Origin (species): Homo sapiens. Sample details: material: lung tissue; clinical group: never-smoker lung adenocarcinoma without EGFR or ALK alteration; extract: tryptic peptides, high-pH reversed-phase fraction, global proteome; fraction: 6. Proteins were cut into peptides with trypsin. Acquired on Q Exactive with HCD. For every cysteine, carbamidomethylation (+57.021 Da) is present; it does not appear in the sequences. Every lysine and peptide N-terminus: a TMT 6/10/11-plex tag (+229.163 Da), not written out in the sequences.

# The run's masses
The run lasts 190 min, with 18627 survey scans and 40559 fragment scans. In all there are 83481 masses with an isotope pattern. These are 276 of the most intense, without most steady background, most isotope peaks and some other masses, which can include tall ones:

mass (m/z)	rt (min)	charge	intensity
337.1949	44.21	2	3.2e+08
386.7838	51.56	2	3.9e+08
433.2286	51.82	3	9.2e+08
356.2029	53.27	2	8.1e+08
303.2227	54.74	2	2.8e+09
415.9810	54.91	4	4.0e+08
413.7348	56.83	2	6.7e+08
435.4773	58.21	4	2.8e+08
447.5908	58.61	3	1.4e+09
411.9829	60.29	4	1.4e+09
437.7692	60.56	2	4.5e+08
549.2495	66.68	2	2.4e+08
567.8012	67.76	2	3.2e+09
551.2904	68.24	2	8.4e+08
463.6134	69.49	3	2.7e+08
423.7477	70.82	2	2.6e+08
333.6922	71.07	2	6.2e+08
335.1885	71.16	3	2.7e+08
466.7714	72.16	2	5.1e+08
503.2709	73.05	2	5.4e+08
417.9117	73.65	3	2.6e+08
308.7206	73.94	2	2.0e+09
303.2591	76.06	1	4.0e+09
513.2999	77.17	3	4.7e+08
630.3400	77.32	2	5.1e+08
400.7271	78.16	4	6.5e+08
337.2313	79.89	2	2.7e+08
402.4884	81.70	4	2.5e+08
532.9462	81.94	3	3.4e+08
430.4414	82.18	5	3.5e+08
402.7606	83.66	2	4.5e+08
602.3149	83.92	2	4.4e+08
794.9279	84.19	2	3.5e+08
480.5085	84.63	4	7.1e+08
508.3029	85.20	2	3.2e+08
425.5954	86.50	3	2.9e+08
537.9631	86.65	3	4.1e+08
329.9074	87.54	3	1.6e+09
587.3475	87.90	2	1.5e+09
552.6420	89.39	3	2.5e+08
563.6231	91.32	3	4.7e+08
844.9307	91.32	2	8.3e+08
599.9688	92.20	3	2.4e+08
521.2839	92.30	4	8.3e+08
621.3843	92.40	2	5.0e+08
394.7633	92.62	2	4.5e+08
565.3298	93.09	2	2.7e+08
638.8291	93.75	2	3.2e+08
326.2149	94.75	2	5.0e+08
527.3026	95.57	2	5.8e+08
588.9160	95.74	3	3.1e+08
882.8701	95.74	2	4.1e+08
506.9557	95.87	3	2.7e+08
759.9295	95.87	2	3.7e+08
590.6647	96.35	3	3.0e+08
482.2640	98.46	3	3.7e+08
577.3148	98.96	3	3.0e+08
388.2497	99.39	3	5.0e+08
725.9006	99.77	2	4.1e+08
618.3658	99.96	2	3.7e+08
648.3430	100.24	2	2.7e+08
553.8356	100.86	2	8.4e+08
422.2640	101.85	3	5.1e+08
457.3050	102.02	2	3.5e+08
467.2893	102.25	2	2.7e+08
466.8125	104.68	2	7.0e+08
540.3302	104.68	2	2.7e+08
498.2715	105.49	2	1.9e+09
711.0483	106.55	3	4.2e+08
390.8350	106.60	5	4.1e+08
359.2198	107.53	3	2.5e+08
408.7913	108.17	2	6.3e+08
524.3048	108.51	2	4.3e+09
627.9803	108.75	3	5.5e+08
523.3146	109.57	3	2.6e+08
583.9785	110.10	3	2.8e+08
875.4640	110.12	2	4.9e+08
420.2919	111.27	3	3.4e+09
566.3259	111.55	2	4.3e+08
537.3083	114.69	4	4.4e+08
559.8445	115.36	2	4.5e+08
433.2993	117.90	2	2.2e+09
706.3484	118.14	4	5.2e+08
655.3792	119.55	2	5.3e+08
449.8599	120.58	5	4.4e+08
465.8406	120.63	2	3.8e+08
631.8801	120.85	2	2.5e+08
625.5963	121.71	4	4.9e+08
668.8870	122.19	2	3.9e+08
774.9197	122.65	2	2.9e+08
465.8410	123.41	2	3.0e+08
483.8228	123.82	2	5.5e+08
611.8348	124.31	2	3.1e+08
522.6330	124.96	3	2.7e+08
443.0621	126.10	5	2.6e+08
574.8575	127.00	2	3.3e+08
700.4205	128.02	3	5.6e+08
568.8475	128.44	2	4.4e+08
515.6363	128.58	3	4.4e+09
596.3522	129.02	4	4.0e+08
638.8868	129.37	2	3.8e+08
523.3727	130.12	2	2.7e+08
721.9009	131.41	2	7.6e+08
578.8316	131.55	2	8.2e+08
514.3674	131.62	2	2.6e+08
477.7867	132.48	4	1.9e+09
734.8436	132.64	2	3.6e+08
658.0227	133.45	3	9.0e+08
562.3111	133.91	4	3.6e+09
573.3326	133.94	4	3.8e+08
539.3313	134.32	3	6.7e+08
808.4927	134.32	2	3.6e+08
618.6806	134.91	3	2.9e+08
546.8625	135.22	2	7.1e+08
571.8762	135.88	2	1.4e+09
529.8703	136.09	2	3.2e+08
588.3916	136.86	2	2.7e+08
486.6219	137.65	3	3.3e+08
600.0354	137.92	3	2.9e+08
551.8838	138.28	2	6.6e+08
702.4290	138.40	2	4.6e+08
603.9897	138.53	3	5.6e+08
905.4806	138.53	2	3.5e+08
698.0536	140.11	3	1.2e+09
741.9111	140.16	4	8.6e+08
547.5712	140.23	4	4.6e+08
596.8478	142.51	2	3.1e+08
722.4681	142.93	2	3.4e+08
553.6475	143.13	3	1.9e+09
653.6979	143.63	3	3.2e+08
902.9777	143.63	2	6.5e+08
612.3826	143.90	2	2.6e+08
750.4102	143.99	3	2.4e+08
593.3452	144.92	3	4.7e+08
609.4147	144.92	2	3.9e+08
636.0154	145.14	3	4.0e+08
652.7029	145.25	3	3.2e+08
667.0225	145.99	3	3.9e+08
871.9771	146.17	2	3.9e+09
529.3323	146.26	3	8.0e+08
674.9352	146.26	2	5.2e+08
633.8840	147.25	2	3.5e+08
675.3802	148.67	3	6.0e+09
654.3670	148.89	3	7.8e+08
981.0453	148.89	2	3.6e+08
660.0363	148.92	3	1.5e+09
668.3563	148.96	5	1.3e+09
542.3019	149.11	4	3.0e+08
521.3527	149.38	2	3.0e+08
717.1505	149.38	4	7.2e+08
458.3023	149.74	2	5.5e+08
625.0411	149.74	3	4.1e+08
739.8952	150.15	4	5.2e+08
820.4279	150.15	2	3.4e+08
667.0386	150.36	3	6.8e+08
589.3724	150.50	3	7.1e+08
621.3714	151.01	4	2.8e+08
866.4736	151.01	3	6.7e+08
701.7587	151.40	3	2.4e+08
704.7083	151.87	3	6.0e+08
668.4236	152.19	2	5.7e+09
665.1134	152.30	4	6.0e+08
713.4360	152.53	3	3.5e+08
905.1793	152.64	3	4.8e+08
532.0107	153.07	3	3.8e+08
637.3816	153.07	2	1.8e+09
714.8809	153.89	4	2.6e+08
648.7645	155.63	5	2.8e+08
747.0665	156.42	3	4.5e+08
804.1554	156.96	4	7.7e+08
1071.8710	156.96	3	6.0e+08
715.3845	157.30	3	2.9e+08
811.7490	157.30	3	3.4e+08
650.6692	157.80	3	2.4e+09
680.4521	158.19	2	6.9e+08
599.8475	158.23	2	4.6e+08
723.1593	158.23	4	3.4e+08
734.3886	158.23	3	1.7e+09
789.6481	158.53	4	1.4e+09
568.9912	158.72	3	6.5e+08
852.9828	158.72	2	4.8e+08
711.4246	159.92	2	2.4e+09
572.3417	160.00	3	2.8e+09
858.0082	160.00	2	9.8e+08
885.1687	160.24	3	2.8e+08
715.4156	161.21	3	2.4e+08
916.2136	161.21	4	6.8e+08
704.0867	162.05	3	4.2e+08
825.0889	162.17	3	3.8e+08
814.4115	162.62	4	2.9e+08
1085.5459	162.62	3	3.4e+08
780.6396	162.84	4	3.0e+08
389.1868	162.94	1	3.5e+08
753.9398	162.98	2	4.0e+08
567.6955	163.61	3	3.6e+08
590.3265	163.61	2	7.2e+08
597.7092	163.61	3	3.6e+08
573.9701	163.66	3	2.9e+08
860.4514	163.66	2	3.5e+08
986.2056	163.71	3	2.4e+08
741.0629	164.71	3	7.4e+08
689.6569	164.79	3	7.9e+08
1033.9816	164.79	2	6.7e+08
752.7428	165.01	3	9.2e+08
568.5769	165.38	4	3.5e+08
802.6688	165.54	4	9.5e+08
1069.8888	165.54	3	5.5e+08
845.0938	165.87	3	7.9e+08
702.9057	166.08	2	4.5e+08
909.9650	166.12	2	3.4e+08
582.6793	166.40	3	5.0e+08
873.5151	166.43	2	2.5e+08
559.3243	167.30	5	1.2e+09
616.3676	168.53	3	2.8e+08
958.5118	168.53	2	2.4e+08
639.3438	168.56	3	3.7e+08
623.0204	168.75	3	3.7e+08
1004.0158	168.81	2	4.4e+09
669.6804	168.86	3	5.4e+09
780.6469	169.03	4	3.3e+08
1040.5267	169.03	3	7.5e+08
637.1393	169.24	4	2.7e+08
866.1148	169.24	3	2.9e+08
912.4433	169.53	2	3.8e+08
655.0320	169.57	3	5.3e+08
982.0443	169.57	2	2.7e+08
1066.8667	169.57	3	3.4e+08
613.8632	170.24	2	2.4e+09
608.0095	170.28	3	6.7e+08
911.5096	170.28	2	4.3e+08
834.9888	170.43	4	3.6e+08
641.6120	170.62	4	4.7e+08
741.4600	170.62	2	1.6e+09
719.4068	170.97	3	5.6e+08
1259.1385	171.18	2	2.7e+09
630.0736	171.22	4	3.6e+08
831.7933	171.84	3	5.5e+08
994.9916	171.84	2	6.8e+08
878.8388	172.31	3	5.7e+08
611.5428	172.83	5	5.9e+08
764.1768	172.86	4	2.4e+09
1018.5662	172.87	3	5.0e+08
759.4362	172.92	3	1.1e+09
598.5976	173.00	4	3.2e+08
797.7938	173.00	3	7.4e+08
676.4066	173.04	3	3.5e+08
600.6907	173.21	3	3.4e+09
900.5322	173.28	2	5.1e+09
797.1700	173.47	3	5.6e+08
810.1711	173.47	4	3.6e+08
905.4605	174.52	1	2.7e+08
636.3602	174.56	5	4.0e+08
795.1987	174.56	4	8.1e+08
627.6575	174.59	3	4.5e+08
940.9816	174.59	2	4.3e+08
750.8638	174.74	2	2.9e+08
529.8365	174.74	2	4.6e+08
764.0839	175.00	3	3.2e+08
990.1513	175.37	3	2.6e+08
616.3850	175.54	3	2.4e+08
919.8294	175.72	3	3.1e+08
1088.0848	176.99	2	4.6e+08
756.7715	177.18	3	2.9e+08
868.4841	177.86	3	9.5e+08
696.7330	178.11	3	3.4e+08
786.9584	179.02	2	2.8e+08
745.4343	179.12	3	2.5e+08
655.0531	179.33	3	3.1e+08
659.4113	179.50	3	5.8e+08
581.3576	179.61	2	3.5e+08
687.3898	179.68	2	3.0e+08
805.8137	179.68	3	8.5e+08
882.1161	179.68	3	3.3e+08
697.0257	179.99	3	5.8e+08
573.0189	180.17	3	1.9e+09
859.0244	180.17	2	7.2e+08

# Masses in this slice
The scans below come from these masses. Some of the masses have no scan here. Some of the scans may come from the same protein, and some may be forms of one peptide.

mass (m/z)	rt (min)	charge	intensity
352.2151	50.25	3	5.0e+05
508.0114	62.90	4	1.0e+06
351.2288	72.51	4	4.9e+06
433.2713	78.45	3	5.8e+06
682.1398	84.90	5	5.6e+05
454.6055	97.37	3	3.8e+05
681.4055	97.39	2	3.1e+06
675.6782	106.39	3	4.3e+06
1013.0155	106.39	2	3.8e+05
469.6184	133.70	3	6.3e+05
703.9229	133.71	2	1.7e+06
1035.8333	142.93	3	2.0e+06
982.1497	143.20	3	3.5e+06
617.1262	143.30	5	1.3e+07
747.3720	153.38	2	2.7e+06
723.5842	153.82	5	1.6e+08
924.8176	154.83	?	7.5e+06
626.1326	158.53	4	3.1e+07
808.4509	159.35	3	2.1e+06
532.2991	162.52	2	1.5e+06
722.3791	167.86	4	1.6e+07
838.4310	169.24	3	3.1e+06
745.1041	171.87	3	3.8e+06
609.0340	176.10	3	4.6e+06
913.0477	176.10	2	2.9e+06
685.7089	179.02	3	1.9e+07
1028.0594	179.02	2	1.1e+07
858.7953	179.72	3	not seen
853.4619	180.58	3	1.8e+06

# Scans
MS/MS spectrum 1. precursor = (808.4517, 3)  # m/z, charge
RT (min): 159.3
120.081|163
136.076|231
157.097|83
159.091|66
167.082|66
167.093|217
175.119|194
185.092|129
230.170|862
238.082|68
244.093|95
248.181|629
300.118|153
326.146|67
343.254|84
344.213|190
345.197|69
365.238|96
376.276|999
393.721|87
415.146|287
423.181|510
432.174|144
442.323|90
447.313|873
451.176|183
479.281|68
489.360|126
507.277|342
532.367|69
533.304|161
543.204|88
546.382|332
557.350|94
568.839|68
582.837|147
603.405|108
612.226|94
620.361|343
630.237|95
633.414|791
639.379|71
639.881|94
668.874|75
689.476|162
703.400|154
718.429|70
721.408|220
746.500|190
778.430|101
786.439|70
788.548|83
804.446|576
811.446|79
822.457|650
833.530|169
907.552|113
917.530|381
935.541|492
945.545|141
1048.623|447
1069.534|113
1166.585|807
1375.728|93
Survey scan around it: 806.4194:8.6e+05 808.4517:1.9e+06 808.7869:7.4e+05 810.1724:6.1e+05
Labelled peaks: imm(Y) at 136.076, internal-PS-CO at 157.097, internal-PS-H2O at 167.082, internal-PS at 185.092, intact tag at 230.170, internal-DQ at 244.093, internal-PSD at 300.118, b1 at 344.213, y5-NH3++ at 365.238, y1 at 376.276, internal-PSDD at 415.146, y2 at 447.313, a2 at 479.281, b2 at 507.277, internal-PSDDQ at 543.204, y3 at 546.382, b3 at 620.361, internal-PSDDQS at 630.237, y4 at 633.414, b4-H2O at 703.400, b4 at 721.408, y5 at 746.500, b5-H2O at 804.446, b5 at 822.457, y6 at 833.530, b6-H2O at 917.530, b6 at 935.541, b7 at 1048.623, y11 at 1375.728
Leading candidate: NYLTTIIPSDDQSISVAK - very high
From: Intermembrane lipid transfer protein VPS13C (VPS13C, Q709C8)

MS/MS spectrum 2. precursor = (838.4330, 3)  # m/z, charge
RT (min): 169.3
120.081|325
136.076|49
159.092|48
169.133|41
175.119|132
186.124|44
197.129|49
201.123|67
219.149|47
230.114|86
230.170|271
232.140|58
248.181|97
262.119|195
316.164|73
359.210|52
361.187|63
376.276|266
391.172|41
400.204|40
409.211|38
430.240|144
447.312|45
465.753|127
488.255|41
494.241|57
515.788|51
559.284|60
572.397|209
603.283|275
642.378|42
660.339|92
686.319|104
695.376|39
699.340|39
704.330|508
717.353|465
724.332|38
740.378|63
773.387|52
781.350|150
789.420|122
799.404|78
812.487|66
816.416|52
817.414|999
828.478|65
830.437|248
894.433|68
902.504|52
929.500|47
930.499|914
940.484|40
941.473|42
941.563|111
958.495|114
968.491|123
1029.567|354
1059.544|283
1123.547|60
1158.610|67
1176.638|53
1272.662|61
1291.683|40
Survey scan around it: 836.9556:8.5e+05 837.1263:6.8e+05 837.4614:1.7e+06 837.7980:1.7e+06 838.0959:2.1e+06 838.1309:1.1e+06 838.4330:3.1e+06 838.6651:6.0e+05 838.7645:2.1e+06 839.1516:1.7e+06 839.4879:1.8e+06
Labelled peaks: imm(F) at 120.081, y1 at 175.119, internal-VT at 201.123, internal-TQ at 230.114, intact tag at 230.170, internal-FN at 262.119, b1 at 359.210, internal-VFN at 361.187, y4-CH4SO at 430.240, b2 at 488.255, y4 at 494.241, y5-CH4SO at 559.284, b3 at 603.283, b4-H2O at 686.319, b4 at 704.330, y7-CH4SO at 717.353, y6 at 724.332, y7 at 781.350, a5 at 789.420, b5-H2O at 799.404, b5 at 817.414, y8-CH4SO at 830.437, y8 at 894.433, a6 at 902.504, b6 at 930.499, y9-CH4SO at 958.495, b7 at 1029.567, y10-CH4SO at 1059.544, y10 at 1123.547, y11-CH4SO at 1158.610, b8 at 1176.638, b9-H2O at 1272.662
Leading candidate: EEDTILVFNVTQLGTEATM(ox)R at M+1 - very high
From: Intermembrane lipid transfer protein VPS13C (VPS13C, Q709C8)

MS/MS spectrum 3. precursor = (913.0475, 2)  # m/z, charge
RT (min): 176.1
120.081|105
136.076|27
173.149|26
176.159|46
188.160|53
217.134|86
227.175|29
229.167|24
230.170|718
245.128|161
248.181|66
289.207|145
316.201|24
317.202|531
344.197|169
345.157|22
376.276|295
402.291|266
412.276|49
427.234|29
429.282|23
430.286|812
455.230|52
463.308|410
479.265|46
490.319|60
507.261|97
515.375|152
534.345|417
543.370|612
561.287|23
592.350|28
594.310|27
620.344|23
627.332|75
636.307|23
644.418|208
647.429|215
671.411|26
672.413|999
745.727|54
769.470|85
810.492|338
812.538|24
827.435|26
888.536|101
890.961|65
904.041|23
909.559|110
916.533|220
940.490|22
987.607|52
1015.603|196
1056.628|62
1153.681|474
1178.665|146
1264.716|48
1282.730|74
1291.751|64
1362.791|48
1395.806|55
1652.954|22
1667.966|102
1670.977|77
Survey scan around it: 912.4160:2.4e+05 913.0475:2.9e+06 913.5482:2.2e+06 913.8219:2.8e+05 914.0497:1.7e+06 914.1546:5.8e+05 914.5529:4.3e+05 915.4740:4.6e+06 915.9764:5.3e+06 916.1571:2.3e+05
Labelled peaks: imm(F) at 120.081, imm(Y) at 136.076, internal-PF-CO at 217.134, internal-LL at 227.175, intact tag at 230.170, internal-PF at 245.128, a1 at 289.207, b1 at 317.202, internal-PFV at 344.197, y1 at 376.276, a2 at 402.291, b2-H2O at 412.276, b2 at 430.286, y2 at 463.308, internal-PFVY at 507.261, a3 at 515.375, y3 at 534.345, b3 at 543.370, internal-PFVYL at 620.344, a4 at 644.418, y4 at 647.429, b4 at 672.413, b5 at 769.470, y5 at 810.492, a6 at 888.536, precursor-H2O++ at 904.041, y6 at 909.559, b6 at 916.533, a7 at 987.607, b7 at 1015.603, y7 at 1056.628, y8 at 1153.681, b8 at 1178.665, y9-H2O at 1264.716, y9 at 1282.730, b9 at 1291.751, b10 at 1362.791, y10 at 1395.806
Leading candidate: SLLEPFVYLASK - very high
From: NF-kappa-B inhibitor-interacting Ras-like protein 2 (NKIRAS2, Q9NYR9)

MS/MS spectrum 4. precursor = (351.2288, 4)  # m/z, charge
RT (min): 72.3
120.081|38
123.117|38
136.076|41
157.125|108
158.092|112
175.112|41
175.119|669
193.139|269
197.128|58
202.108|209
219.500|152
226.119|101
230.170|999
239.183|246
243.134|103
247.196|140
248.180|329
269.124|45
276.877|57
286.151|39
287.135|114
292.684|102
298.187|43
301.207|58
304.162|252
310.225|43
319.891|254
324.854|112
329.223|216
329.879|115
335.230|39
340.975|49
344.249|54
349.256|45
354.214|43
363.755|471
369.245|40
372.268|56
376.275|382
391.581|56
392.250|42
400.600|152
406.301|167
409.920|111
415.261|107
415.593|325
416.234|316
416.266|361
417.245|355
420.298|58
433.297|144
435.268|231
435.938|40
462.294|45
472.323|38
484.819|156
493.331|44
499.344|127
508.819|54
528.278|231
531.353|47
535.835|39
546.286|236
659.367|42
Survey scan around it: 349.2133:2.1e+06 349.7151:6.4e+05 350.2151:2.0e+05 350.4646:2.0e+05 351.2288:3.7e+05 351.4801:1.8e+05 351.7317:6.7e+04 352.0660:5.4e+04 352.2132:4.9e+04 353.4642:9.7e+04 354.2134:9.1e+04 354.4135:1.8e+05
Labelled peaks: y1-NH3 at 158.092, y1 at 175.119, intact tag at 230.170, y2-H2O at 286.151, y2-NH3 at 287.135, y2 at 304.162, b4+++ at 329.223, b2-NH3++ at 363.755, b2++ at 372.268, y3 at 417.245, b3-NH3++ at 420.298, b4-NH3++ at 484.819, b4++ at 493.331, y6++ at 508.819, y4-H2O at 528.278, y4 at 546.286, y5 at 659.367
Leading candidate: RKIEIER - high; alternatively RKLELER - very low
From: Unconventional myosin-Ie (MYO1E, Q12965) (or a close relative)

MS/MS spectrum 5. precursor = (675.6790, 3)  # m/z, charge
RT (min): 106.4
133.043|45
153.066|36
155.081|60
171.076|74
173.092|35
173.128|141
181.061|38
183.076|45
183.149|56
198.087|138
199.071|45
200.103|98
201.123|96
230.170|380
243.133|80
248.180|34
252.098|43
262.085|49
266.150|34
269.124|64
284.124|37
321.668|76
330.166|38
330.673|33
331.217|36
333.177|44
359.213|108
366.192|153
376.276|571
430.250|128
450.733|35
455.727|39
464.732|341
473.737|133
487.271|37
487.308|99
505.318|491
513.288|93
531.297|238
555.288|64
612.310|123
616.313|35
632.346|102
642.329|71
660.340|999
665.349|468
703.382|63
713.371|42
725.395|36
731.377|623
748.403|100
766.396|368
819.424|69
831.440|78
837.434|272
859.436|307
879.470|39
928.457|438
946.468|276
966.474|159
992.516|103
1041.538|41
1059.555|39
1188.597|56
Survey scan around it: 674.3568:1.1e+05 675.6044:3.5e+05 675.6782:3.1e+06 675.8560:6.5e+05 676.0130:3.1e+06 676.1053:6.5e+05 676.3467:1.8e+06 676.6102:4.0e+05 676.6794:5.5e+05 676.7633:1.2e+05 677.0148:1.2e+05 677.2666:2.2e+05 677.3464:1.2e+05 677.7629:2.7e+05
Labelled peaks: imm(C(cam)) at 133.043, internal-AT-H2O at 155.081, internal-AT at 173.092, internal-SL-CO at 173.128, internal-AQ at 200.103, internal-SL at 201.123, intact tag at 230.170, internal-LE at 243.133, internal-TC at 262.085, internal-SLE at 330.166, a1 at 331.217, y3++ at 333.177, b1 at 359.213, y1 at 376.276, b2 at 430.250, y2-H2O at 487.308, y2 at 505.318, b3-H2O at 513.288, b3 at 531.297, a4 at 632.346, b4-H2O at 642.329, b4 at 660.340, y3 at 665.349, a5 at 703.382, b5-H2O at 713.371, b5 at 731.377, y4 at 766.396, y5-H2O at 819.424, a6 at 831.440, y5 at 837.434, b6 at 859.436, b7-H2O at 928.457, b7 at 946.468, y6 at 966.474, b8-H2O at 1041.538, b8 at 1059.555, b9 at 1188.597
Leading candidate: EATEAQSLEATCEK - very high
From: Melanoma inhibitory activity protein 2 (MIA2, Q96PC5) (or a close relative)

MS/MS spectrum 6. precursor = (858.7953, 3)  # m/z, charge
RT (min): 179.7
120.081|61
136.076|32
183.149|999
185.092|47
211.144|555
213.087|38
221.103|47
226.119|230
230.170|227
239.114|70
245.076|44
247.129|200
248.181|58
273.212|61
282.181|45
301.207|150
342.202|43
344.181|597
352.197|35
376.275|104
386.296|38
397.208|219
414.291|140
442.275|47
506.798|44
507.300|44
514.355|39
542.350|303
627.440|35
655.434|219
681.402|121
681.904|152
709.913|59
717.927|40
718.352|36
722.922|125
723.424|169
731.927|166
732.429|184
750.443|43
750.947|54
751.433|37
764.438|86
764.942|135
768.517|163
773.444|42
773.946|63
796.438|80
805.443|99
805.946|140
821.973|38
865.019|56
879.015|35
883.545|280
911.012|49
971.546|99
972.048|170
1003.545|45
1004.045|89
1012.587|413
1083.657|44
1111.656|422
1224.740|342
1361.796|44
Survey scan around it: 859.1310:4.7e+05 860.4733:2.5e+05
Labelled peaks: internal-PI-CO at 183.149, internal-DP-CO at 185.092, internal-PI at 211.144, internal-DP at 213.087, internal-HT-H2O at 221.103, internal-PQ at 226.119, intact tag at 230.170, internal-HT at 239.114, internal-DE at 245.076, y2 at 247.129, a1 at 273.212, internal-PIA at 282.181, b1 at 301.207, internal-LLD at 342.202, y3 at 344.181, internal-LHT at 352.197, a2 at 386.296, internal-PIAD at 397.208, b2 at 414.291, a3 at 514.355, b3 at 542.350, a4 at 627.440, b4 at 655.434, b10++ at 681.402, b10++ isotope at 681.904, b11-H2O++ at 722.922, b11-H2O++ isotope at 723.424, b11++ at 731.927, b11++ isotope at 732.429, b5 at 768.517, b12-H2O++ at 796.438, b12++ at 805.443, b12++ isotope at 805.946, b6 at 883.545, b16++ at 1003.545, b16++ isotope at 1004.045, b7 at 1012.587, a8 at 1083.657, b8 at 1111.656, b9 at 1224.740, b10 at 1361.796
Leading candidate: ALQLLDEVLHTM(ox)PIADPQPLD - very high
From: Mothers against decapentaplegic homolog 4 (SMAD4, Q13485)

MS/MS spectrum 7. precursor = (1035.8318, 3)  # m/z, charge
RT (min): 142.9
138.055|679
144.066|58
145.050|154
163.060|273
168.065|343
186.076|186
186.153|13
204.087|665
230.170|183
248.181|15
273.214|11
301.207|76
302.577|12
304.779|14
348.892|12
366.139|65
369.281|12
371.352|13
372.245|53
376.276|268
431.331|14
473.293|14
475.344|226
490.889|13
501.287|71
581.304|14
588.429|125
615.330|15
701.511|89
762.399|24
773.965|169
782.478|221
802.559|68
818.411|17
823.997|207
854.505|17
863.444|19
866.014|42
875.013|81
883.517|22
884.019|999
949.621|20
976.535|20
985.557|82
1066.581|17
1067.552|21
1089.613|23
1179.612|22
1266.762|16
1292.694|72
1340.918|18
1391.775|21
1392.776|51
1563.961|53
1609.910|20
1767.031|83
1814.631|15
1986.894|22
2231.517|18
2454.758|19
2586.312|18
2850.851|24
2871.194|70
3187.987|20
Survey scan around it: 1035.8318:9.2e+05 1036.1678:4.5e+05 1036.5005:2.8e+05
Labelled peaks: HexNAc fragment at 138.055, HexNAc fragment at 144.066, HexNAc-2H2O at 168.065, HexNAc-H2O at 186.076, HexNAc at 204.087, intact tag at 230.170, a1 at 273.214, b1 at 301.207, HexHexNAc at 366.139, b2 at 372.245, y1 at 376.276, a3 at 473.293, y2 at 475.344, b3 at 501.287, y3 at 588.429, b4 at 615.330, y4 at 701.511, b5 at 762.399, Y0++ at 782.478, y5 at 802.559, b6 at 863.444, Y1++ at 884.019, y6 at 949.621, b7 at 976.535, Y2++ at 985.557, Y3++ at 1066.581, b8 at 1089.613, Y0 at 1563.961, Y1 at 1767.031
Leading candidate: AAEN(HexNAc2Hex7)FTLLVK at M+1 - high
From: P2X purinoceptor 4 (P2RX4, Q99571)

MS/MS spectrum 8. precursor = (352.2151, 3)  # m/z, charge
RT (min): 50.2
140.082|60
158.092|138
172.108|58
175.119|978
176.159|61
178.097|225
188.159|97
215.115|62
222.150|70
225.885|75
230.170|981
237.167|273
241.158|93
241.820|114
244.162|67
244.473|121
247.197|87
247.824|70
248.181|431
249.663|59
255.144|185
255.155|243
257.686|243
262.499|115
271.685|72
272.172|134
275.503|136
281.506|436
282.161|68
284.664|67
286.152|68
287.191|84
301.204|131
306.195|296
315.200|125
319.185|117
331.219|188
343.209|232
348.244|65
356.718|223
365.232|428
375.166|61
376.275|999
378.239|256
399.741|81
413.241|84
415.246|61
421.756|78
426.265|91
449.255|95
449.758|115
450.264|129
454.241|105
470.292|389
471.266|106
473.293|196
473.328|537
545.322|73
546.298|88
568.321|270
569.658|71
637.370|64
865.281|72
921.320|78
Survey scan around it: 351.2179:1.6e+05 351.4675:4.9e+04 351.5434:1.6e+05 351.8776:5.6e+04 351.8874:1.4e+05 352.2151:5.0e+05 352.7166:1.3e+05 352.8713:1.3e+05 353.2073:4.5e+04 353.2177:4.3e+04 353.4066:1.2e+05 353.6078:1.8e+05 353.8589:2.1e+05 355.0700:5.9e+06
Labelled peaks: y1-NH3 at 158.092, y3++ at 172.108, y1 at 175.119, intact tag at 230.170, b2++ at 244.162, y2-NH3 at 255.144, y2 at 272.172, y5++ at 284.664, b1 at 331.219, y3 at 343.209, b4++ at 356.718, y4-NH3 at 454.241, b2-NH3 at 470.292, y4 at 471.266, y5 at 568.321
Leading candidate: TRPQAPR - very high
From: Endoplasmic reticulum junction formation protein lunapark (LNPK, Q9C0E8)

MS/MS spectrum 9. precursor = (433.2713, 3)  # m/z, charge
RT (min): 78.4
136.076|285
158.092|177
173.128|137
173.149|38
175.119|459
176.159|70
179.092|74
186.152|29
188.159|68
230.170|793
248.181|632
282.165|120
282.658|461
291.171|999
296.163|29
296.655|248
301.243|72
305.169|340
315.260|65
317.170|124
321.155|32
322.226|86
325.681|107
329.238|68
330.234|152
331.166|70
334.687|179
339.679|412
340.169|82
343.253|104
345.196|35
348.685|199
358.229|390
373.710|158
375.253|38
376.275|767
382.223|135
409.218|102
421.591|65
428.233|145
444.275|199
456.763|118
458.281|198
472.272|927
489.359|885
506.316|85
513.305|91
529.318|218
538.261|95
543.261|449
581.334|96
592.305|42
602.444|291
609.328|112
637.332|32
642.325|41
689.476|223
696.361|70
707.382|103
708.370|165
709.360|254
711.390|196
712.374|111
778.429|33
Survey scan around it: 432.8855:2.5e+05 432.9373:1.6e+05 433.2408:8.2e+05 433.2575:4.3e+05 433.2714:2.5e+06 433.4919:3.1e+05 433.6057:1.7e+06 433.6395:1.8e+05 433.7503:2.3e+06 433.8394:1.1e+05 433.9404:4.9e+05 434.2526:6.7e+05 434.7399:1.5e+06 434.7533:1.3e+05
Labelled peaks: intact tag at 230.170, b3-H2O++ at 296.163, b3-NH3++ at 296.655, b3++ at 305.169, a1 at 330.234, b4-H2O++ at 339.679, b4-NH3++ at 340.169, b4++ at 348.685, b1 at 358.229, y1 at 376.275, a2 at 444.275, b2 at 472.272, y2 at 489.359, a3 at 581.334, b3-NH3 at 592.305, y3 at 602.444, b3 at 609.328, y4 at 689.476, b4 at 696.361
Leading candidate: QNHSILK - very high
From: BAG family molecular chaperone regulator 5 (BAG5, Q9UL15)

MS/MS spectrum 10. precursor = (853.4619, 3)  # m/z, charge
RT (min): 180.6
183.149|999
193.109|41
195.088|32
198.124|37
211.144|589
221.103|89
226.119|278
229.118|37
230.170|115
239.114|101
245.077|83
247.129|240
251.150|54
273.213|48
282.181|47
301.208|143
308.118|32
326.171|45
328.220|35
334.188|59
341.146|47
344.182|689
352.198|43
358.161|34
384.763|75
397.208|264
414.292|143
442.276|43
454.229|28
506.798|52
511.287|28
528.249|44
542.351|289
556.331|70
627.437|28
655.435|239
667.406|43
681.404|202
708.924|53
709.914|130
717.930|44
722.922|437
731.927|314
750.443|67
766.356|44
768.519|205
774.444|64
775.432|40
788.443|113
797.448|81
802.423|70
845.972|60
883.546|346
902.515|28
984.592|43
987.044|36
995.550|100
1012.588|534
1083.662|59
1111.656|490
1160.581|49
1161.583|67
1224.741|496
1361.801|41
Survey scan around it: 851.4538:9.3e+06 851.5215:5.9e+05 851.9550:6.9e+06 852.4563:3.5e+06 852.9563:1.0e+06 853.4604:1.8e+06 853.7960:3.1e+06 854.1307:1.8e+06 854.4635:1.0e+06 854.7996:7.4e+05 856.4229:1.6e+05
Against scan 6, the neutral mass is about 16.00 Da lighter. Shared peaks include that scan's b7, b8, b9, b10, b10++, b11++, y2 and y3. Shifted by that mass, divided by the ion's charge: that scan's b12++ to 797.448, b16++ to 995.550.
Labelled peaks: internal-PI-CO at 183.149, internal-PQ-CO at 198.124, internal-PI at 211.144, internal-HT-H2O at 221.103, internal-PQ at 226.119, y2-H2O at 229.118, intact tag at 230.170, internal-HT at 239.114, internal-DE at 245.077, y2 at 247.129, internal-LH at 251.150, a1 at 273.213, internal-PIA at 282.181, b1 at 301.208, y3-H2O at 326.171, internal-LHT-H2O at 334.188, internal-DPQ at 341.146, y3 at 344.182, internal-LHT at 352.198, internal-LDE at 358.161, internal-PIAD at 397.208, b2 at 414.292, y4-H2O at 454.229, b3 at 542.351, a4 at 627.437, b4 at 655.435, b10++ at 681.404, b11-H2O++ at 722.922, b11++ at 731.927, b5 at 768.519, b12-H2O++ at 788.443, b12++ at 797.448, b13++ at 845.972, b6 at 883.546, b14++ at 902.515, a7 at 984.592, b16-NH3++ at 987.044, b16++ at 995.550, b7 at 1012.588, a8 at 1083.662, b8 at 1111.656, b9 at 1224.741, b10 at 1361.801
Leading candidate: ALQLLDEVLHTMPIADPQPLD - very high
From: Mothers against decapentaplegic homolog 4 (SMAD4, Q13485)

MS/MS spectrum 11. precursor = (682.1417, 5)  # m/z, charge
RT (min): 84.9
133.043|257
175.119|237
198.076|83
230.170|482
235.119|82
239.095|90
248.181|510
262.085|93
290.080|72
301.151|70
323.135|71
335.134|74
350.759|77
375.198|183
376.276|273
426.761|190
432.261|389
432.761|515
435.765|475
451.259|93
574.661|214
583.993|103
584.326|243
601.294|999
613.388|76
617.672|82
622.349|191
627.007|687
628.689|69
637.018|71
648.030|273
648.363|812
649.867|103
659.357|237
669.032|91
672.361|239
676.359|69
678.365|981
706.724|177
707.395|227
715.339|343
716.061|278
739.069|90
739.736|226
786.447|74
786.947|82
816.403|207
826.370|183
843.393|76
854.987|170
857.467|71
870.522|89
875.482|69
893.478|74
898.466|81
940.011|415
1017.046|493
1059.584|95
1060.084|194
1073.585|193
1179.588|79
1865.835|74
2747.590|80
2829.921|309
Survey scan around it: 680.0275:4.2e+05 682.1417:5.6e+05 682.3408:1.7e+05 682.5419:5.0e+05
Labelled peaks: imm(C(cam)) at 133.043, y1 at 175.119, intact tag at 230.170, y5++ at 301.151, b2++ at 350.759, y3 at 375.198, b11+++ at 583.993, y5 at 601.294, b12+++ at 627.007, b13+++ at 659.357, b14+++ at 678.365, y6 at 715.339, b15+++ at 716.061, y7-NH3 at 826.370, y7 at 843.393, b11++ at 875.482, b12++ at 940.011, b14++ at 1017.046, b15++ at 1073.585
Leading candidate: LKPEGQREHSEEPGICEEQNPEAER - high
From: Capping protein-inhibiting regulator of actin dynamics (CRACD, Q6ZU35)

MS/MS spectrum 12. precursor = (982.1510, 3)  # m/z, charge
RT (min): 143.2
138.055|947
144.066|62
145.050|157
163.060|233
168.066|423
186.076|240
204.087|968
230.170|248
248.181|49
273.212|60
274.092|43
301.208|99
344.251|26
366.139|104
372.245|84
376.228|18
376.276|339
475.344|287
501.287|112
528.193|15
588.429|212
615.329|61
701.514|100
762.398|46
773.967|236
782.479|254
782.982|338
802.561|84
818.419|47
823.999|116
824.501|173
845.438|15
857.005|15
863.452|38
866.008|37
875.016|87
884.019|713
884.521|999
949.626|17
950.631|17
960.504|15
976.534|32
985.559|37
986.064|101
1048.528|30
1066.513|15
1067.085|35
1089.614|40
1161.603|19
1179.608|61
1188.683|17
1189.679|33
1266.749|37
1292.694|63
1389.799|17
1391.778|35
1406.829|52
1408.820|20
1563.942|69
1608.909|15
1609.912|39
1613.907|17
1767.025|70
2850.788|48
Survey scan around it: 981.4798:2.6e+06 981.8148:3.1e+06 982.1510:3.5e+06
Labelled peaks: HexNAc fragment at 138.055, HexNAc fragment at 144.066, HexNAc-2H2O at 168.066, HexNAc-H2O at 186.076, HexNAc at 204.087, intact tag at 230.170, a1 at 273.212, b1 at 301.208, a2 at 344.251, HexHexNAc at 366.139, b2 at 372.245, y1 at 376.276, y2 at 475.344, b3 at 501.287, Hex2HexNAc at 528.193, y3 at 588.429, b4 at 615.329, y4 at 701.514, b5 at 762.398, Y0++ at 782.479, Y0++ isotope at 782.982, y5 at 802.561, b6-H2O at 845.438, b6 at 863.452, Y1++ at 884.019, Y1++ isotope at 884.521, y6 at 949.626, y6 isotope at 950.631, b7 at 976.534, Y2++ at 985.559, Y2++ isotope at 986.064, b8 at 1089.614, b9 at 1188.683, b9 isotope at 1189.679, Y0 at 1563.942, Y1 at 1767.025
Leading candidate: AAEN(HexNAc2Hex6)FTLLVK at M+2 - high
From: P2X purinoceptor 4 (P2RX4, Q99571)

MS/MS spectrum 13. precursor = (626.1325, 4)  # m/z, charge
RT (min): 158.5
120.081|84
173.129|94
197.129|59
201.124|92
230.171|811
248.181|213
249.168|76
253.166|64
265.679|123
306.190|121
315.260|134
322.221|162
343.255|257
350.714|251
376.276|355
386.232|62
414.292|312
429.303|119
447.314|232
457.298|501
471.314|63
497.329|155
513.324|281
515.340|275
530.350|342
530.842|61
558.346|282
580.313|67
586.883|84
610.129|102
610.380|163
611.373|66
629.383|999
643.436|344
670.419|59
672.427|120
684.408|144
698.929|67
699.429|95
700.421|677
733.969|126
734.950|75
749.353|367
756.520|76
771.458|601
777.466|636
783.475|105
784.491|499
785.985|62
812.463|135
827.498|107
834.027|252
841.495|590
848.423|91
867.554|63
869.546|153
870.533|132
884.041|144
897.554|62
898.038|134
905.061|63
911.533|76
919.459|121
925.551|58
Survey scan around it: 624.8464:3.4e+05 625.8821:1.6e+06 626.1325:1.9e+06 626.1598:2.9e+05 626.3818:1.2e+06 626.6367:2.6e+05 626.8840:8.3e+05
Labelled peaks: internal-VT-CO at 173.129, internal-VT at 201.124, intact tag at 230.171, a1 at 315.260, b1 at 343.255, y1 at 376.276, b2 at 414.292, y2-H2O at 429.303, y2 at 447.314, b3-H2O at 497.329, b3 at 515.340, y3-CH4SO at 530.350, precursor-CH4SO++++ at 610.129, precursor-CH4SO++++ isotope at 610.380, b4-H2O at 611.373, b4 at 629.383, y4-CH4SO at 643.436, b11++ at 670.419, a5 at 672.427, b5 at 700.421, y5-CH4SO at 756.520, b6 at 771.458, b13++ at 777.466, b14++ at 841.495, b7 at 870.533, b15++ at 898.038
Leading candidate: LATNAAVTVLRVDQIIM(ox)AK - high
From: T-complex protein 1 subunit theta (CCT8, P50990)

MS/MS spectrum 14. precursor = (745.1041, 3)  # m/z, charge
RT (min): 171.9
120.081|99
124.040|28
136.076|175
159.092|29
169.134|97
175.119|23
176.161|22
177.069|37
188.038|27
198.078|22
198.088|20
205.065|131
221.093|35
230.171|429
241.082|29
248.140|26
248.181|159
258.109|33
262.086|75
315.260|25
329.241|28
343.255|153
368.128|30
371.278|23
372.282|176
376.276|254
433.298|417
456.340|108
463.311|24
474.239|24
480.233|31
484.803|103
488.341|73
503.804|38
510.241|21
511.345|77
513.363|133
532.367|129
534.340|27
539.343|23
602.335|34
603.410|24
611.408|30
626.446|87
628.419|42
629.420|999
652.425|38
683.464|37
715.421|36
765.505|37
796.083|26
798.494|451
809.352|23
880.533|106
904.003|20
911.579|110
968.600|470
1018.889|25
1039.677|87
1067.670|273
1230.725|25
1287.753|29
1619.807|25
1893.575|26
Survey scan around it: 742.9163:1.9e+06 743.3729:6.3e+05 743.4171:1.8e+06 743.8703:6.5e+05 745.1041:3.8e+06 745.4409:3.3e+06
Labelled peaks: imm(Y) at 136.076, internal-GM(ox)-CO at 177.069, internal-GM(ox) at 205.065, internal-YG at 221.093, intact tag at 230.171, internal-GM(ox)G at 262.086, a1 at 315.260, b1 at 343.255, internal-YGM(ox) at 368.128, y1 at 376.276, y2 at 433.298, b2 at 456.340, b3 at 513.363, y3 at 532.367, y4-H2O at 611.408, b4 at 626.446, y4 at 629.420, b5 at 683.464, b6 at 798.494, b7 at 911.579, b8 at 968.600, a9 at 1039.677, b9 at 1067.670, b10 at 1230.725, b11 at 1287.753
Leading candidate: ILGLGDLGVYGM(ox)GIPVGK - very high
From: NAD-dependent malic enzyme, mitochondrial (ME2, P23368)

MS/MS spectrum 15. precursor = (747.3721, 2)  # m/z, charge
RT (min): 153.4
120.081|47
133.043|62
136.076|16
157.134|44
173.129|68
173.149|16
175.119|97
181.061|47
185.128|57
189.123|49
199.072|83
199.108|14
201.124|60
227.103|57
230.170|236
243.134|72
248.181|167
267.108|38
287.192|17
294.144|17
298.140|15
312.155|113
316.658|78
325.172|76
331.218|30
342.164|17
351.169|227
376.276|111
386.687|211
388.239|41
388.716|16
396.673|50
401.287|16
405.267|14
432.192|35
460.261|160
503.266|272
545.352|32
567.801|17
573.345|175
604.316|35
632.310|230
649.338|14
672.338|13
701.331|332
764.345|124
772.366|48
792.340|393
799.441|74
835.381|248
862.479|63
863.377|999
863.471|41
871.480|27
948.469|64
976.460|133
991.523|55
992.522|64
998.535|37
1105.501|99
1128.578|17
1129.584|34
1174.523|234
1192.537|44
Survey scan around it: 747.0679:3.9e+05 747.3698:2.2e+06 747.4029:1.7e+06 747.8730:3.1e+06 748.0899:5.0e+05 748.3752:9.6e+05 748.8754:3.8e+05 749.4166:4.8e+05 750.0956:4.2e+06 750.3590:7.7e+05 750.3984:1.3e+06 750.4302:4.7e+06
Labelled peaks: imm(C(cam)) at 133.043, y2 at 189.123, intact tag at 230.170, b1 at 287.192, b2 at 388.239, b3 at 503.266, a4 at 604.316, b4 at 632.310, a5 at 764.345, b5 at 792.340, a6 at 835.381, b6 at 863.377, a7 at 948.469, b7 at 976.460, b8 at 1105.501, b9-H2O at 1174.523, b9 at 1192.537
Leading candidate: GTDECAIESIAV - very high
From: Dipeptidyl peptidase 1 (CTSC, P53634)

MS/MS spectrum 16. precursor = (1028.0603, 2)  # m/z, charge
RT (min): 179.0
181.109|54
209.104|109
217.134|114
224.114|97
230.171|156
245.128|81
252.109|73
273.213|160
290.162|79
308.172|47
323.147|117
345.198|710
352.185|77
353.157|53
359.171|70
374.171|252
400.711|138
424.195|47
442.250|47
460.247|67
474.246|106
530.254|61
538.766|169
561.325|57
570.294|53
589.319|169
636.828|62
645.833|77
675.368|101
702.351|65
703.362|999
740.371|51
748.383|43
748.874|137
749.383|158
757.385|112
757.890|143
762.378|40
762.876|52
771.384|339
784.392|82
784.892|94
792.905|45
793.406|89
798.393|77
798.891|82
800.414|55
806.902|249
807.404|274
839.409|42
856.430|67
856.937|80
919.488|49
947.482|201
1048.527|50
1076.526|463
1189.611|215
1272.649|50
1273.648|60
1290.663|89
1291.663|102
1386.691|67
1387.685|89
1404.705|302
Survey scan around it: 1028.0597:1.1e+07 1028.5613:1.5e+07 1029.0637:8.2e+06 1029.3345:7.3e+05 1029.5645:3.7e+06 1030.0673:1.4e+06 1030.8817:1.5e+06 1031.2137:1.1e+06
Labelled peaks: internal-HA-CO at 181.109, internal-HA at 209.104, internal-PF-CO at 217.134, internal-NH-CO at 224.114, intact tag at 230.171, internal-PF at 245.128, internal-NH at 252.109, internal-HAV at 308.172, internal-NHA at 323.147, b1 at 345.198, internal-TNH at 353.157, internal-PFN at 359.171, internal-PFE at 374.171, internal-TNHA at 424.195, b2 at 442.250, a3 at 561.325, b3 at 589.319, a4 at 675.368, internal-PFELTN at 702.351, b4 at 703.362, b11-H2O++ at 762.378, b11-NH3++ at 762.876, b11++ at 771.384, b12-NH3++ at 798.393, b12-NH3++ isotope at 798.891, b5 at 800.414, b12++ at 806.902, b12++ isotope at 807.404, b13++ at 856.430, b13++ isotope at 856.937, a6 at 919.488, b6 at 947.482, a7 at 1048.527, b7 at 1076.526, b8 at 1189.611, b9-H2O at 1272.649, b9-H2O isotope at 1273.648, b9 at 1290.663, b9 isotope at 1291.663, b10-H2O at 1386.691, b10-NH3 at 1387.685, b10 at 1404.705
Leading candidate: DPFNPFELTNHAVLLV - very high
From: Dipeptidyl peptidase 1 (CTSC, P53634)

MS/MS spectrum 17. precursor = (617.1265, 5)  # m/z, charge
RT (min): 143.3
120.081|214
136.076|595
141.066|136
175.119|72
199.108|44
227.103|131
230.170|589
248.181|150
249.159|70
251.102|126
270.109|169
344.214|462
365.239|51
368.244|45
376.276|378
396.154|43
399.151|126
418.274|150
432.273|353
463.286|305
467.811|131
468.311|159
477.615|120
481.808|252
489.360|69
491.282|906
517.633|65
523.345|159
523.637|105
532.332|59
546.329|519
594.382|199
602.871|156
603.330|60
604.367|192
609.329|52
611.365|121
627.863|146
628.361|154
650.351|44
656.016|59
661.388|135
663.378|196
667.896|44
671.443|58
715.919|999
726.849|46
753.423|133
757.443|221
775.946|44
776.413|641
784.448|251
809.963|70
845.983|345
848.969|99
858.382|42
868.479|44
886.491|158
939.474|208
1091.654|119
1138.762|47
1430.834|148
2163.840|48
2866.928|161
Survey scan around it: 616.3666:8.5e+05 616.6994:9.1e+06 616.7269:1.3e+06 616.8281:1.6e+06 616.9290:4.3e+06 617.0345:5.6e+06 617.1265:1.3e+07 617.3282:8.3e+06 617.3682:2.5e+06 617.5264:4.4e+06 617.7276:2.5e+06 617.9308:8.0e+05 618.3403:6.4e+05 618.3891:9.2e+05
Labelled peaks: imm(F) at 120.081, imm(Y) at 136.076, y1 at 175.119, internal-PE-CO at 199.108, internal-PE at 227.103, intact tag at 230.170, b1 at 344.214, internal-EEH at 396.154, y5++ at 418.274, a2 at 463.286, y10+++ at 477.615, b2 at 491.282, y7++ at 546.329, y8++ at 602.871, b3 at 604.367, y13+++ at 609.329, b4 at 661.388, y4-NH3 at 671.443, y10++ at 715.919, b5 at 776.413, y11++ at 784.448, y12++ at 848.969, b6 at 939.474, y7 at 1091.654, y10 at 1430.834
Leading candidate: NFIGDYIGM(ox)EEHPELQQFVGKR - high
From: Unconventional myosin-Ie (MYO1E, Q12965)

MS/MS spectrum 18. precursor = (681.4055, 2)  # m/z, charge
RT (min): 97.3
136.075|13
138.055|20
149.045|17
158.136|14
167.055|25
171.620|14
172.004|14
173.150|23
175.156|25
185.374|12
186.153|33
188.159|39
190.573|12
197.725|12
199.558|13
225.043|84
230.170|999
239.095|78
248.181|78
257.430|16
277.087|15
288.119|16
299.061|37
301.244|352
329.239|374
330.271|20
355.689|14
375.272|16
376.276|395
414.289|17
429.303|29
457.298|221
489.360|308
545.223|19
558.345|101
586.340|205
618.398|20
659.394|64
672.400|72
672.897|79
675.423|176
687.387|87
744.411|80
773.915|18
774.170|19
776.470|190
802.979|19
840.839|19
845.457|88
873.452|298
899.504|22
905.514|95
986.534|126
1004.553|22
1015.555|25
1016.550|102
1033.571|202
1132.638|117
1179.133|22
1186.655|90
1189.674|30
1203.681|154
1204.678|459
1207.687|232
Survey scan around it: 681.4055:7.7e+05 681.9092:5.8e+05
Labelled peaks: intact tag at 230.170, internal-ETG at 288.119, a1 at 301.244, b1 at 329.239, y1 at 376.276, a2 at 429.303, b2 at 457.298, y2 at 489.360, a3 at 558.345, b3 at 586.340, y3 at 618.398, a4 at 659.394, precursor-H2O++ at 672.400, precursor-NH3++ at 672.897, y4 at 675.423, b4 at 687.387, b5 at 744.411, y5 at 776.470, a6 at 845.457, b6 at 873.452, y6 at 905.514, b7 at 986.534, y7-H2O at 1015.555, y7-NH3 at 1016.550, y7 at 1033.571
Leading candidate: VQETGEIK - very high
From: Intermembrane lipid transfer protein VPS13C (VPS13C, Q709C8)

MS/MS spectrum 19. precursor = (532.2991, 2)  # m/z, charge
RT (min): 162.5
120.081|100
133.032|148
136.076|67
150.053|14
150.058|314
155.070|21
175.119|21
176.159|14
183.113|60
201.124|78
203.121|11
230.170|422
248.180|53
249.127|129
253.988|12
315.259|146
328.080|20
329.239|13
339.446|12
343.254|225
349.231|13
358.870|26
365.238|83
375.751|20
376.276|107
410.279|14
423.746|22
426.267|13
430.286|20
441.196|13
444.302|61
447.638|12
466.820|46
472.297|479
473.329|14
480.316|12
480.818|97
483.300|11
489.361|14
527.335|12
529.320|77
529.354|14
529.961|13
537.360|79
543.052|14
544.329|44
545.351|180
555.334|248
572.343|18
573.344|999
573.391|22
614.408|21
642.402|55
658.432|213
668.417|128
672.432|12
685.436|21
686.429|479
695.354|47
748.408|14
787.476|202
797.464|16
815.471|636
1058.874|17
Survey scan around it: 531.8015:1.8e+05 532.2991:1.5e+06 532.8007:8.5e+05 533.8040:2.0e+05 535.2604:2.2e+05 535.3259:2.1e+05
Labelled peaks: y1 at 150.058, intact tag at 230.170, y2 at 249.127, a1 at 315.259, b1 at 343.254, a2 at 444.302, b2 at 472.297, a3 at 545.351, b3-H2O at 555.334, b3 at 573.344, a4 at 658.432, b4-H2O at 668.417, b4 at 686.429, a5 at 787.476, b5-H2O at 797.464, b5 at 815.471
Leading candidate: IETIEVM - very high
From: Heterogeneous nuclear ribonucleoprotein A3 (HNRNPA3, P51991)

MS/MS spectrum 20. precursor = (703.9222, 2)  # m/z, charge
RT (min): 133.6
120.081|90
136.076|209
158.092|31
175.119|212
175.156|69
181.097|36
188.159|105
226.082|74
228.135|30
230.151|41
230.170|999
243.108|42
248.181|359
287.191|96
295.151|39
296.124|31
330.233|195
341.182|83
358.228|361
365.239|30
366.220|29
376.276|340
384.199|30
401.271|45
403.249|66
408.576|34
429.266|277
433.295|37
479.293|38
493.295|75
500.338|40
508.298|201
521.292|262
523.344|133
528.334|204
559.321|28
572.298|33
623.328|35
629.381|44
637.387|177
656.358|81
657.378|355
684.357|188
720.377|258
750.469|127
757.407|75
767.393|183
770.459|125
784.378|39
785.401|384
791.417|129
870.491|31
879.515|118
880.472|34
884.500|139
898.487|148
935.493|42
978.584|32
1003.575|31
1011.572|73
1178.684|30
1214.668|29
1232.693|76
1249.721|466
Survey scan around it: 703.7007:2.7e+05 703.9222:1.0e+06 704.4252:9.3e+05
Labelled peaks: imm(F) at 120.081, intact tag at 230.170, b1 at 287.191, a2 at 330.233, b2 at 358.228, y1 at 376.276, a3 at 401.271, b3 at 429.266, a4 at 500.338, y2 at 523.344, b4 at 528.334, a5 at 629.381, y3 at 637.387, b5 at 657.378, y4 at 750.469, b6 at 770.459, y5 at 879.515, b7 at 884.500, y6 at 978.584
Leading candidate: GAAVEINFK - very high
From: UDP-glucuronosyltransferase 2A3 (UGT2A3, Q6UWM9)

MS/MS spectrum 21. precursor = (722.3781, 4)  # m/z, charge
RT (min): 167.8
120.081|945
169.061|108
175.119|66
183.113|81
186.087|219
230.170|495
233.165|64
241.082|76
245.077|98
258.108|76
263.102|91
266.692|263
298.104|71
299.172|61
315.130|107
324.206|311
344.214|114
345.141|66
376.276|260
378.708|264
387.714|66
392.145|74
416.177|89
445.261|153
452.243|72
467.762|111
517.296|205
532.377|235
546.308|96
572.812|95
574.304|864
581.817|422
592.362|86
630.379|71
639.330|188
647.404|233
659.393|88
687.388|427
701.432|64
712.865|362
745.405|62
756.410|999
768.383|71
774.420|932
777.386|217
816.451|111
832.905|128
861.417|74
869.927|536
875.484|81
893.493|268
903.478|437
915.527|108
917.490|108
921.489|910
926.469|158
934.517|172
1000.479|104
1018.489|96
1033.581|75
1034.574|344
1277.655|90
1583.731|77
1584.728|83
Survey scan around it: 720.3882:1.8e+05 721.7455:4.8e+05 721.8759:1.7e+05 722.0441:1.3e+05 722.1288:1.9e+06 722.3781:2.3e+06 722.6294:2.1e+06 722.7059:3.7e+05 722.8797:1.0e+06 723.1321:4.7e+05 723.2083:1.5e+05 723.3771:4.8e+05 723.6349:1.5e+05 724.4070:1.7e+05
Labelled peaks: imm(F) at 120.081, internal-GQ at 186.087, intact tag at 230.170, internal-DE at 245.077, internal-QE at 258.108, internal-FD at 263.102, y2++ at 266.692, internal-LGQ at 299.172, internal-GQE at 315.130, y3++ at 324.206, b1 at 344.214, y1 at 376.276, internal-EFD at 392.145, b2 at 445.261, y6++ at 467.762, y7++ at 517.296, y2 at 532.377, a3 at 546.308, y8-H2O++ at 572.812, b3 at 574.304, y8++ at 581.817, y3-NH3 at 630.379, y9++ at 639.330, y3 at 647.404, a4 at 659.393, b4 at 687.388, y10++ at 712.865, y4-NH3 at 745.405, b5-H2O at 756.410, y11-H2O++ at 768.383, b5 at 774.420, y11++ at 777.386, y12-NH3++ at 832.905, y13-NH3++ at 861.417, y13++ at 869.927, a6 at 893.493, b6-H2O at 903.478, y6-NH3 at 917.490, b6 at 921.489, y14++ at 926.469, y6 at 934.517, y7 at 1033.581, b7 at 1034.574, y9 at 1277.655
Leading candidate: NTEISFILGQEFDEVTADDRK at M+1 - very high
From: Fatty acid-binding protein, adipocyte (FABP4, P15090)

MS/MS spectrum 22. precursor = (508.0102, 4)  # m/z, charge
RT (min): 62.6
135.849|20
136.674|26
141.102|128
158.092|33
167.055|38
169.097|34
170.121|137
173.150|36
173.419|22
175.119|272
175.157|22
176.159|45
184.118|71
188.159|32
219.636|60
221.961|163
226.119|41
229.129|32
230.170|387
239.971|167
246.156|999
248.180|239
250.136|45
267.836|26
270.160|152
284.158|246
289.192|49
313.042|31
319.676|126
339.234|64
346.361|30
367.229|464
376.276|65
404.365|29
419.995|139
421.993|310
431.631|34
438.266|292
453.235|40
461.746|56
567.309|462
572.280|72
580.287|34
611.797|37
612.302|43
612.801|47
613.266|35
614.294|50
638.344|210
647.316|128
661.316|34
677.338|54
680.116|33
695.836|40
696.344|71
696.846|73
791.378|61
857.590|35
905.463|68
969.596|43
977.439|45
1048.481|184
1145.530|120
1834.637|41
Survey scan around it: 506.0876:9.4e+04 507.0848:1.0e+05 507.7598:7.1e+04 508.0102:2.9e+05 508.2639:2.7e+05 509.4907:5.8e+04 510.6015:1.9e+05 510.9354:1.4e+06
Labelled peaks: internal-AP-CO at 141.102, y1-NH3 at 158.092, internal-AP at 169.097, y1 at 175.119, b1++ at 184.118, b2++ at 219.636, internal-PAG at 226.119, y2-NH3 at 229.129, intact tag at 230.170, y2 at 246.156, b3++ at 284.158, b4++ at 319.676, a1 at 339.234, b1 at 367.229, b2 at 438.266, y9-NH3++ at 453.235, y9++ at 461.746, b3 at 567.309, y6 at 572.280, y12++ at 611.797, y12++ isotope at 612.302, y12++ 2nd isotope at 612.801, b4 at 638.344, y13++ at 647.316, y14++ at 695.836, y9-NH3 at 905.463
Leading candidate: HAEAPAGENPPRGPGDAR at M+1 - very high
From: Capping protein-inhibiting regulator of actin dynamics (CRACD, Q6ZU35)

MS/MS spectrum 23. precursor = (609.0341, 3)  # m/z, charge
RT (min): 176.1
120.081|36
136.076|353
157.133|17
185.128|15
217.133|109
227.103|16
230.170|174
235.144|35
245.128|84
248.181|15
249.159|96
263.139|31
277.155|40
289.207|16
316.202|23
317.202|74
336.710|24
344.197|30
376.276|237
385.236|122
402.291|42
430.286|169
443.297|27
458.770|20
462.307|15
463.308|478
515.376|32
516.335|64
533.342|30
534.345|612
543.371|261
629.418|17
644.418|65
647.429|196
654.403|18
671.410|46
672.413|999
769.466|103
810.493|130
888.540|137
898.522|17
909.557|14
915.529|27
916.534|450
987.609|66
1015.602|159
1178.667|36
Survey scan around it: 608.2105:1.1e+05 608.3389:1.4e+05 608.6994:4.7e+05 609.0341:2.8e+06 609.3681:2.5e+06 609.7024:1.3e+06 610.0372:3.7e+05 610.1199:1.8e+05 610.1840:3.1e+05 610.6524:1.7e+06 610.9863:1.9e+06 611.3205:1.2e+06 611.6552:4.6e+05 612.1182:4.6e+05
The same neutral mass as scan 3, at another charge and at about the same time. Recurring here: scan 3's b7, b8, y1, y2, y3, y4, y5 and y6.
Labelled peaks: imm(F) at 120.081, imm(Y) at 136.076, internal-LA-CO at 157.133, internal-LA at 185.128, internal-PF-CO at 217.133, internal-EP at 227.103, intact tag at 230.170, internal-VY-CO at 235.144, internal-PF at 245.128, internal-YL-CO at 249.159, internal-VY at 263.139, internal-YL at 277.155, a1 at 289.207, b1 at 317.202, internal-PFV at 344.197, y1 at 376.276, a2 at 402.291, b2 at 430.286, y2 at 463.308, a3 at 515.376, y3-H2O at 516.335, y3 at 534.345, b3 at 543.371, y4-H2O at 629.418, a4 at 644.418, y4 at 647.429, b4-H2O at 654.403, b4 at 672.413, b5 at 769.466, y5 at 810.493, a6 at 888.540, b6-H2O at 898.522, y6 at 909.557, b6 at 916.534, a7 at 987.609, b7 at 1015.602, b8 at 1178.667
Leading candidate: SLLEPFVYLASK - very high
From: NF-kappa-B inhibitor-interacting Ras-like protein 2 (NKIRAS2, Q9NYR9)

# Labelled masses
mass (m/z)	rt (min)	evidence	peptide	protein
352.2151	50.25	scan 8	TRPQAPR	LNPK
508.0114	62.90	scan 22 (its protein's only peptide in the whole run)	HAEAPAGENPPRGPGDAR at M+1	CRACD (rests on one peptide)
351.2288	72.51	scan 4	RKIEIER	MYO1E (or a close relative)
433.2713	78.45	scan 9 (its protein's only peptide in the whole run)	QNHSILK	BAG5 (rests on one peptide)
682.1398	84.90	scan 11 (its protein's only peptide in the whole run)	LKPEGQREHSEEPGICEEQNPEAER	CRACD (rests on one peptide)
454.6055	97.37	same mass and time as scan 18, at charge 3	VQETGEIK	VPS13C
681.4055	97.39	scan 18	VQETGEIK	VPS13C
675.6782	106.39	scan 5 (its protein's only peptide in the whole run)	EATEAQSLEATCEK	MIA2 (or a close relative) (rests on one peptide)
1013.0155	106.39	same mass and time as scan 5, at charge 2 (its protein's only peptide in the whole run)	EATEAQSLEATCEK	MIA2 (or a close relative) (rests on one peptide)
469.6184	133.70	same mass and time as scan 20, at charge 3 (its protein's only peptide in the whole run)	GAAVEINFK	UGT2A3 (rests on one peptide)
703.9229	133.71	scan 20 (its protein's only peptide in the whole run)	GAAVEINFK	UGT2A3 (rests on one peptide)
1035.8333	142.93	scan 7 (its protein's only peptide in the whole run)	AAEN(HexNAc2Hex7)FTLLVK at M+1	P2RX4 (rests on one peptide)
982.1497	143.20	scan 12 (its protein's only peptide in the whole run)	AAEN(HexNAc2Hex6)FTLLVK at M+2	P2RX4 (rests on one peptide)
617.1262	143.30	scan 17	NFIGDYIGM(ox)EEHPELQQFVGKR	MYO1E
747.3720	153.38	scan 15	GTDECAIESIAV	CTSC
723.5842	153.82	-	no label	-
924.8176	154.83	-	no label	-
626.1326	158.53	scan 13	LATNAAVTVLRVDQIIM(ox)AK	CCT8
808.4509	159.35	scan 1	NYLTTIIPSDDQSISVAK	VPS13C
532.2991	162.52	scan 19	IETIEVM	HNRNPA3
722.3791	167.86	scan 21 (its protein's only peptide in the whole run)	NTEISFILGQEFDEVTADDRK at M+1	FABP4 (rests on one peptide)
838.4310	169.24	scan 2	EEDTILVFNVTQLGTEATM(ox)R at M+1	VPS13C
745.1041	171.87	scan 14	ILGLGDLGVYGM(ox)GIPVGK	ME2
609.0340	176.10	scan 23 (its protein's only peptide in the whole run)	SLLEPFVYLASK	NKIRAS2 (rests on one peptide)
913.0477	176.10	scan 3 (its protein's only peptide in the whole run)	SLLEPFVYLASK	NKIRAS2 (rests on one peptide)
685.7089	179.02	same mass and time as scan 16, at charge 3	DPFNPFELTNHAVLLV	CTSC
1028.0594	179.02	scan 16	DPFNPFELTNHAVLLV	CTSC
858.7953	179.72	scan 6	ALQLLDEVLHTM(ox)PIADPQPLD	SMAD4
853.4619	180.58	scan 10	ALQLLDEVLHTMPIADPQPLD	SMAD4

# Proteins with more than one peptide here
- Scans 1, 2 and 18: 3 peptides of Intermembrane lipid transfer protein VPS13C (VPS13C, Q709C8). These scans cover residues 930-949, 1037-1054 and 1385-1392 of its 3753 residues.
- Scans 4 and 17: 2 peptides of Unconventional myosin-Ie (MYO1E, Q12965). These scans cover residues 740-761 and 814-820 of its 1108 residues. 1 of the peptides could also come from a close relative.
- Scans 11 and 22: 2 peptides of Capping protein-inhibiting regulator of actin dynamics (CRACD, Q6ZU35). These scans cover residues 436-460 and 629-646 of its 1233 residues.
- Scans 15 and 16: 2 peptides of Dipeptidyl peptidase 1 (CTSC, P53634). These scans cover residues 395-410 and 444-455 of its 463 residues.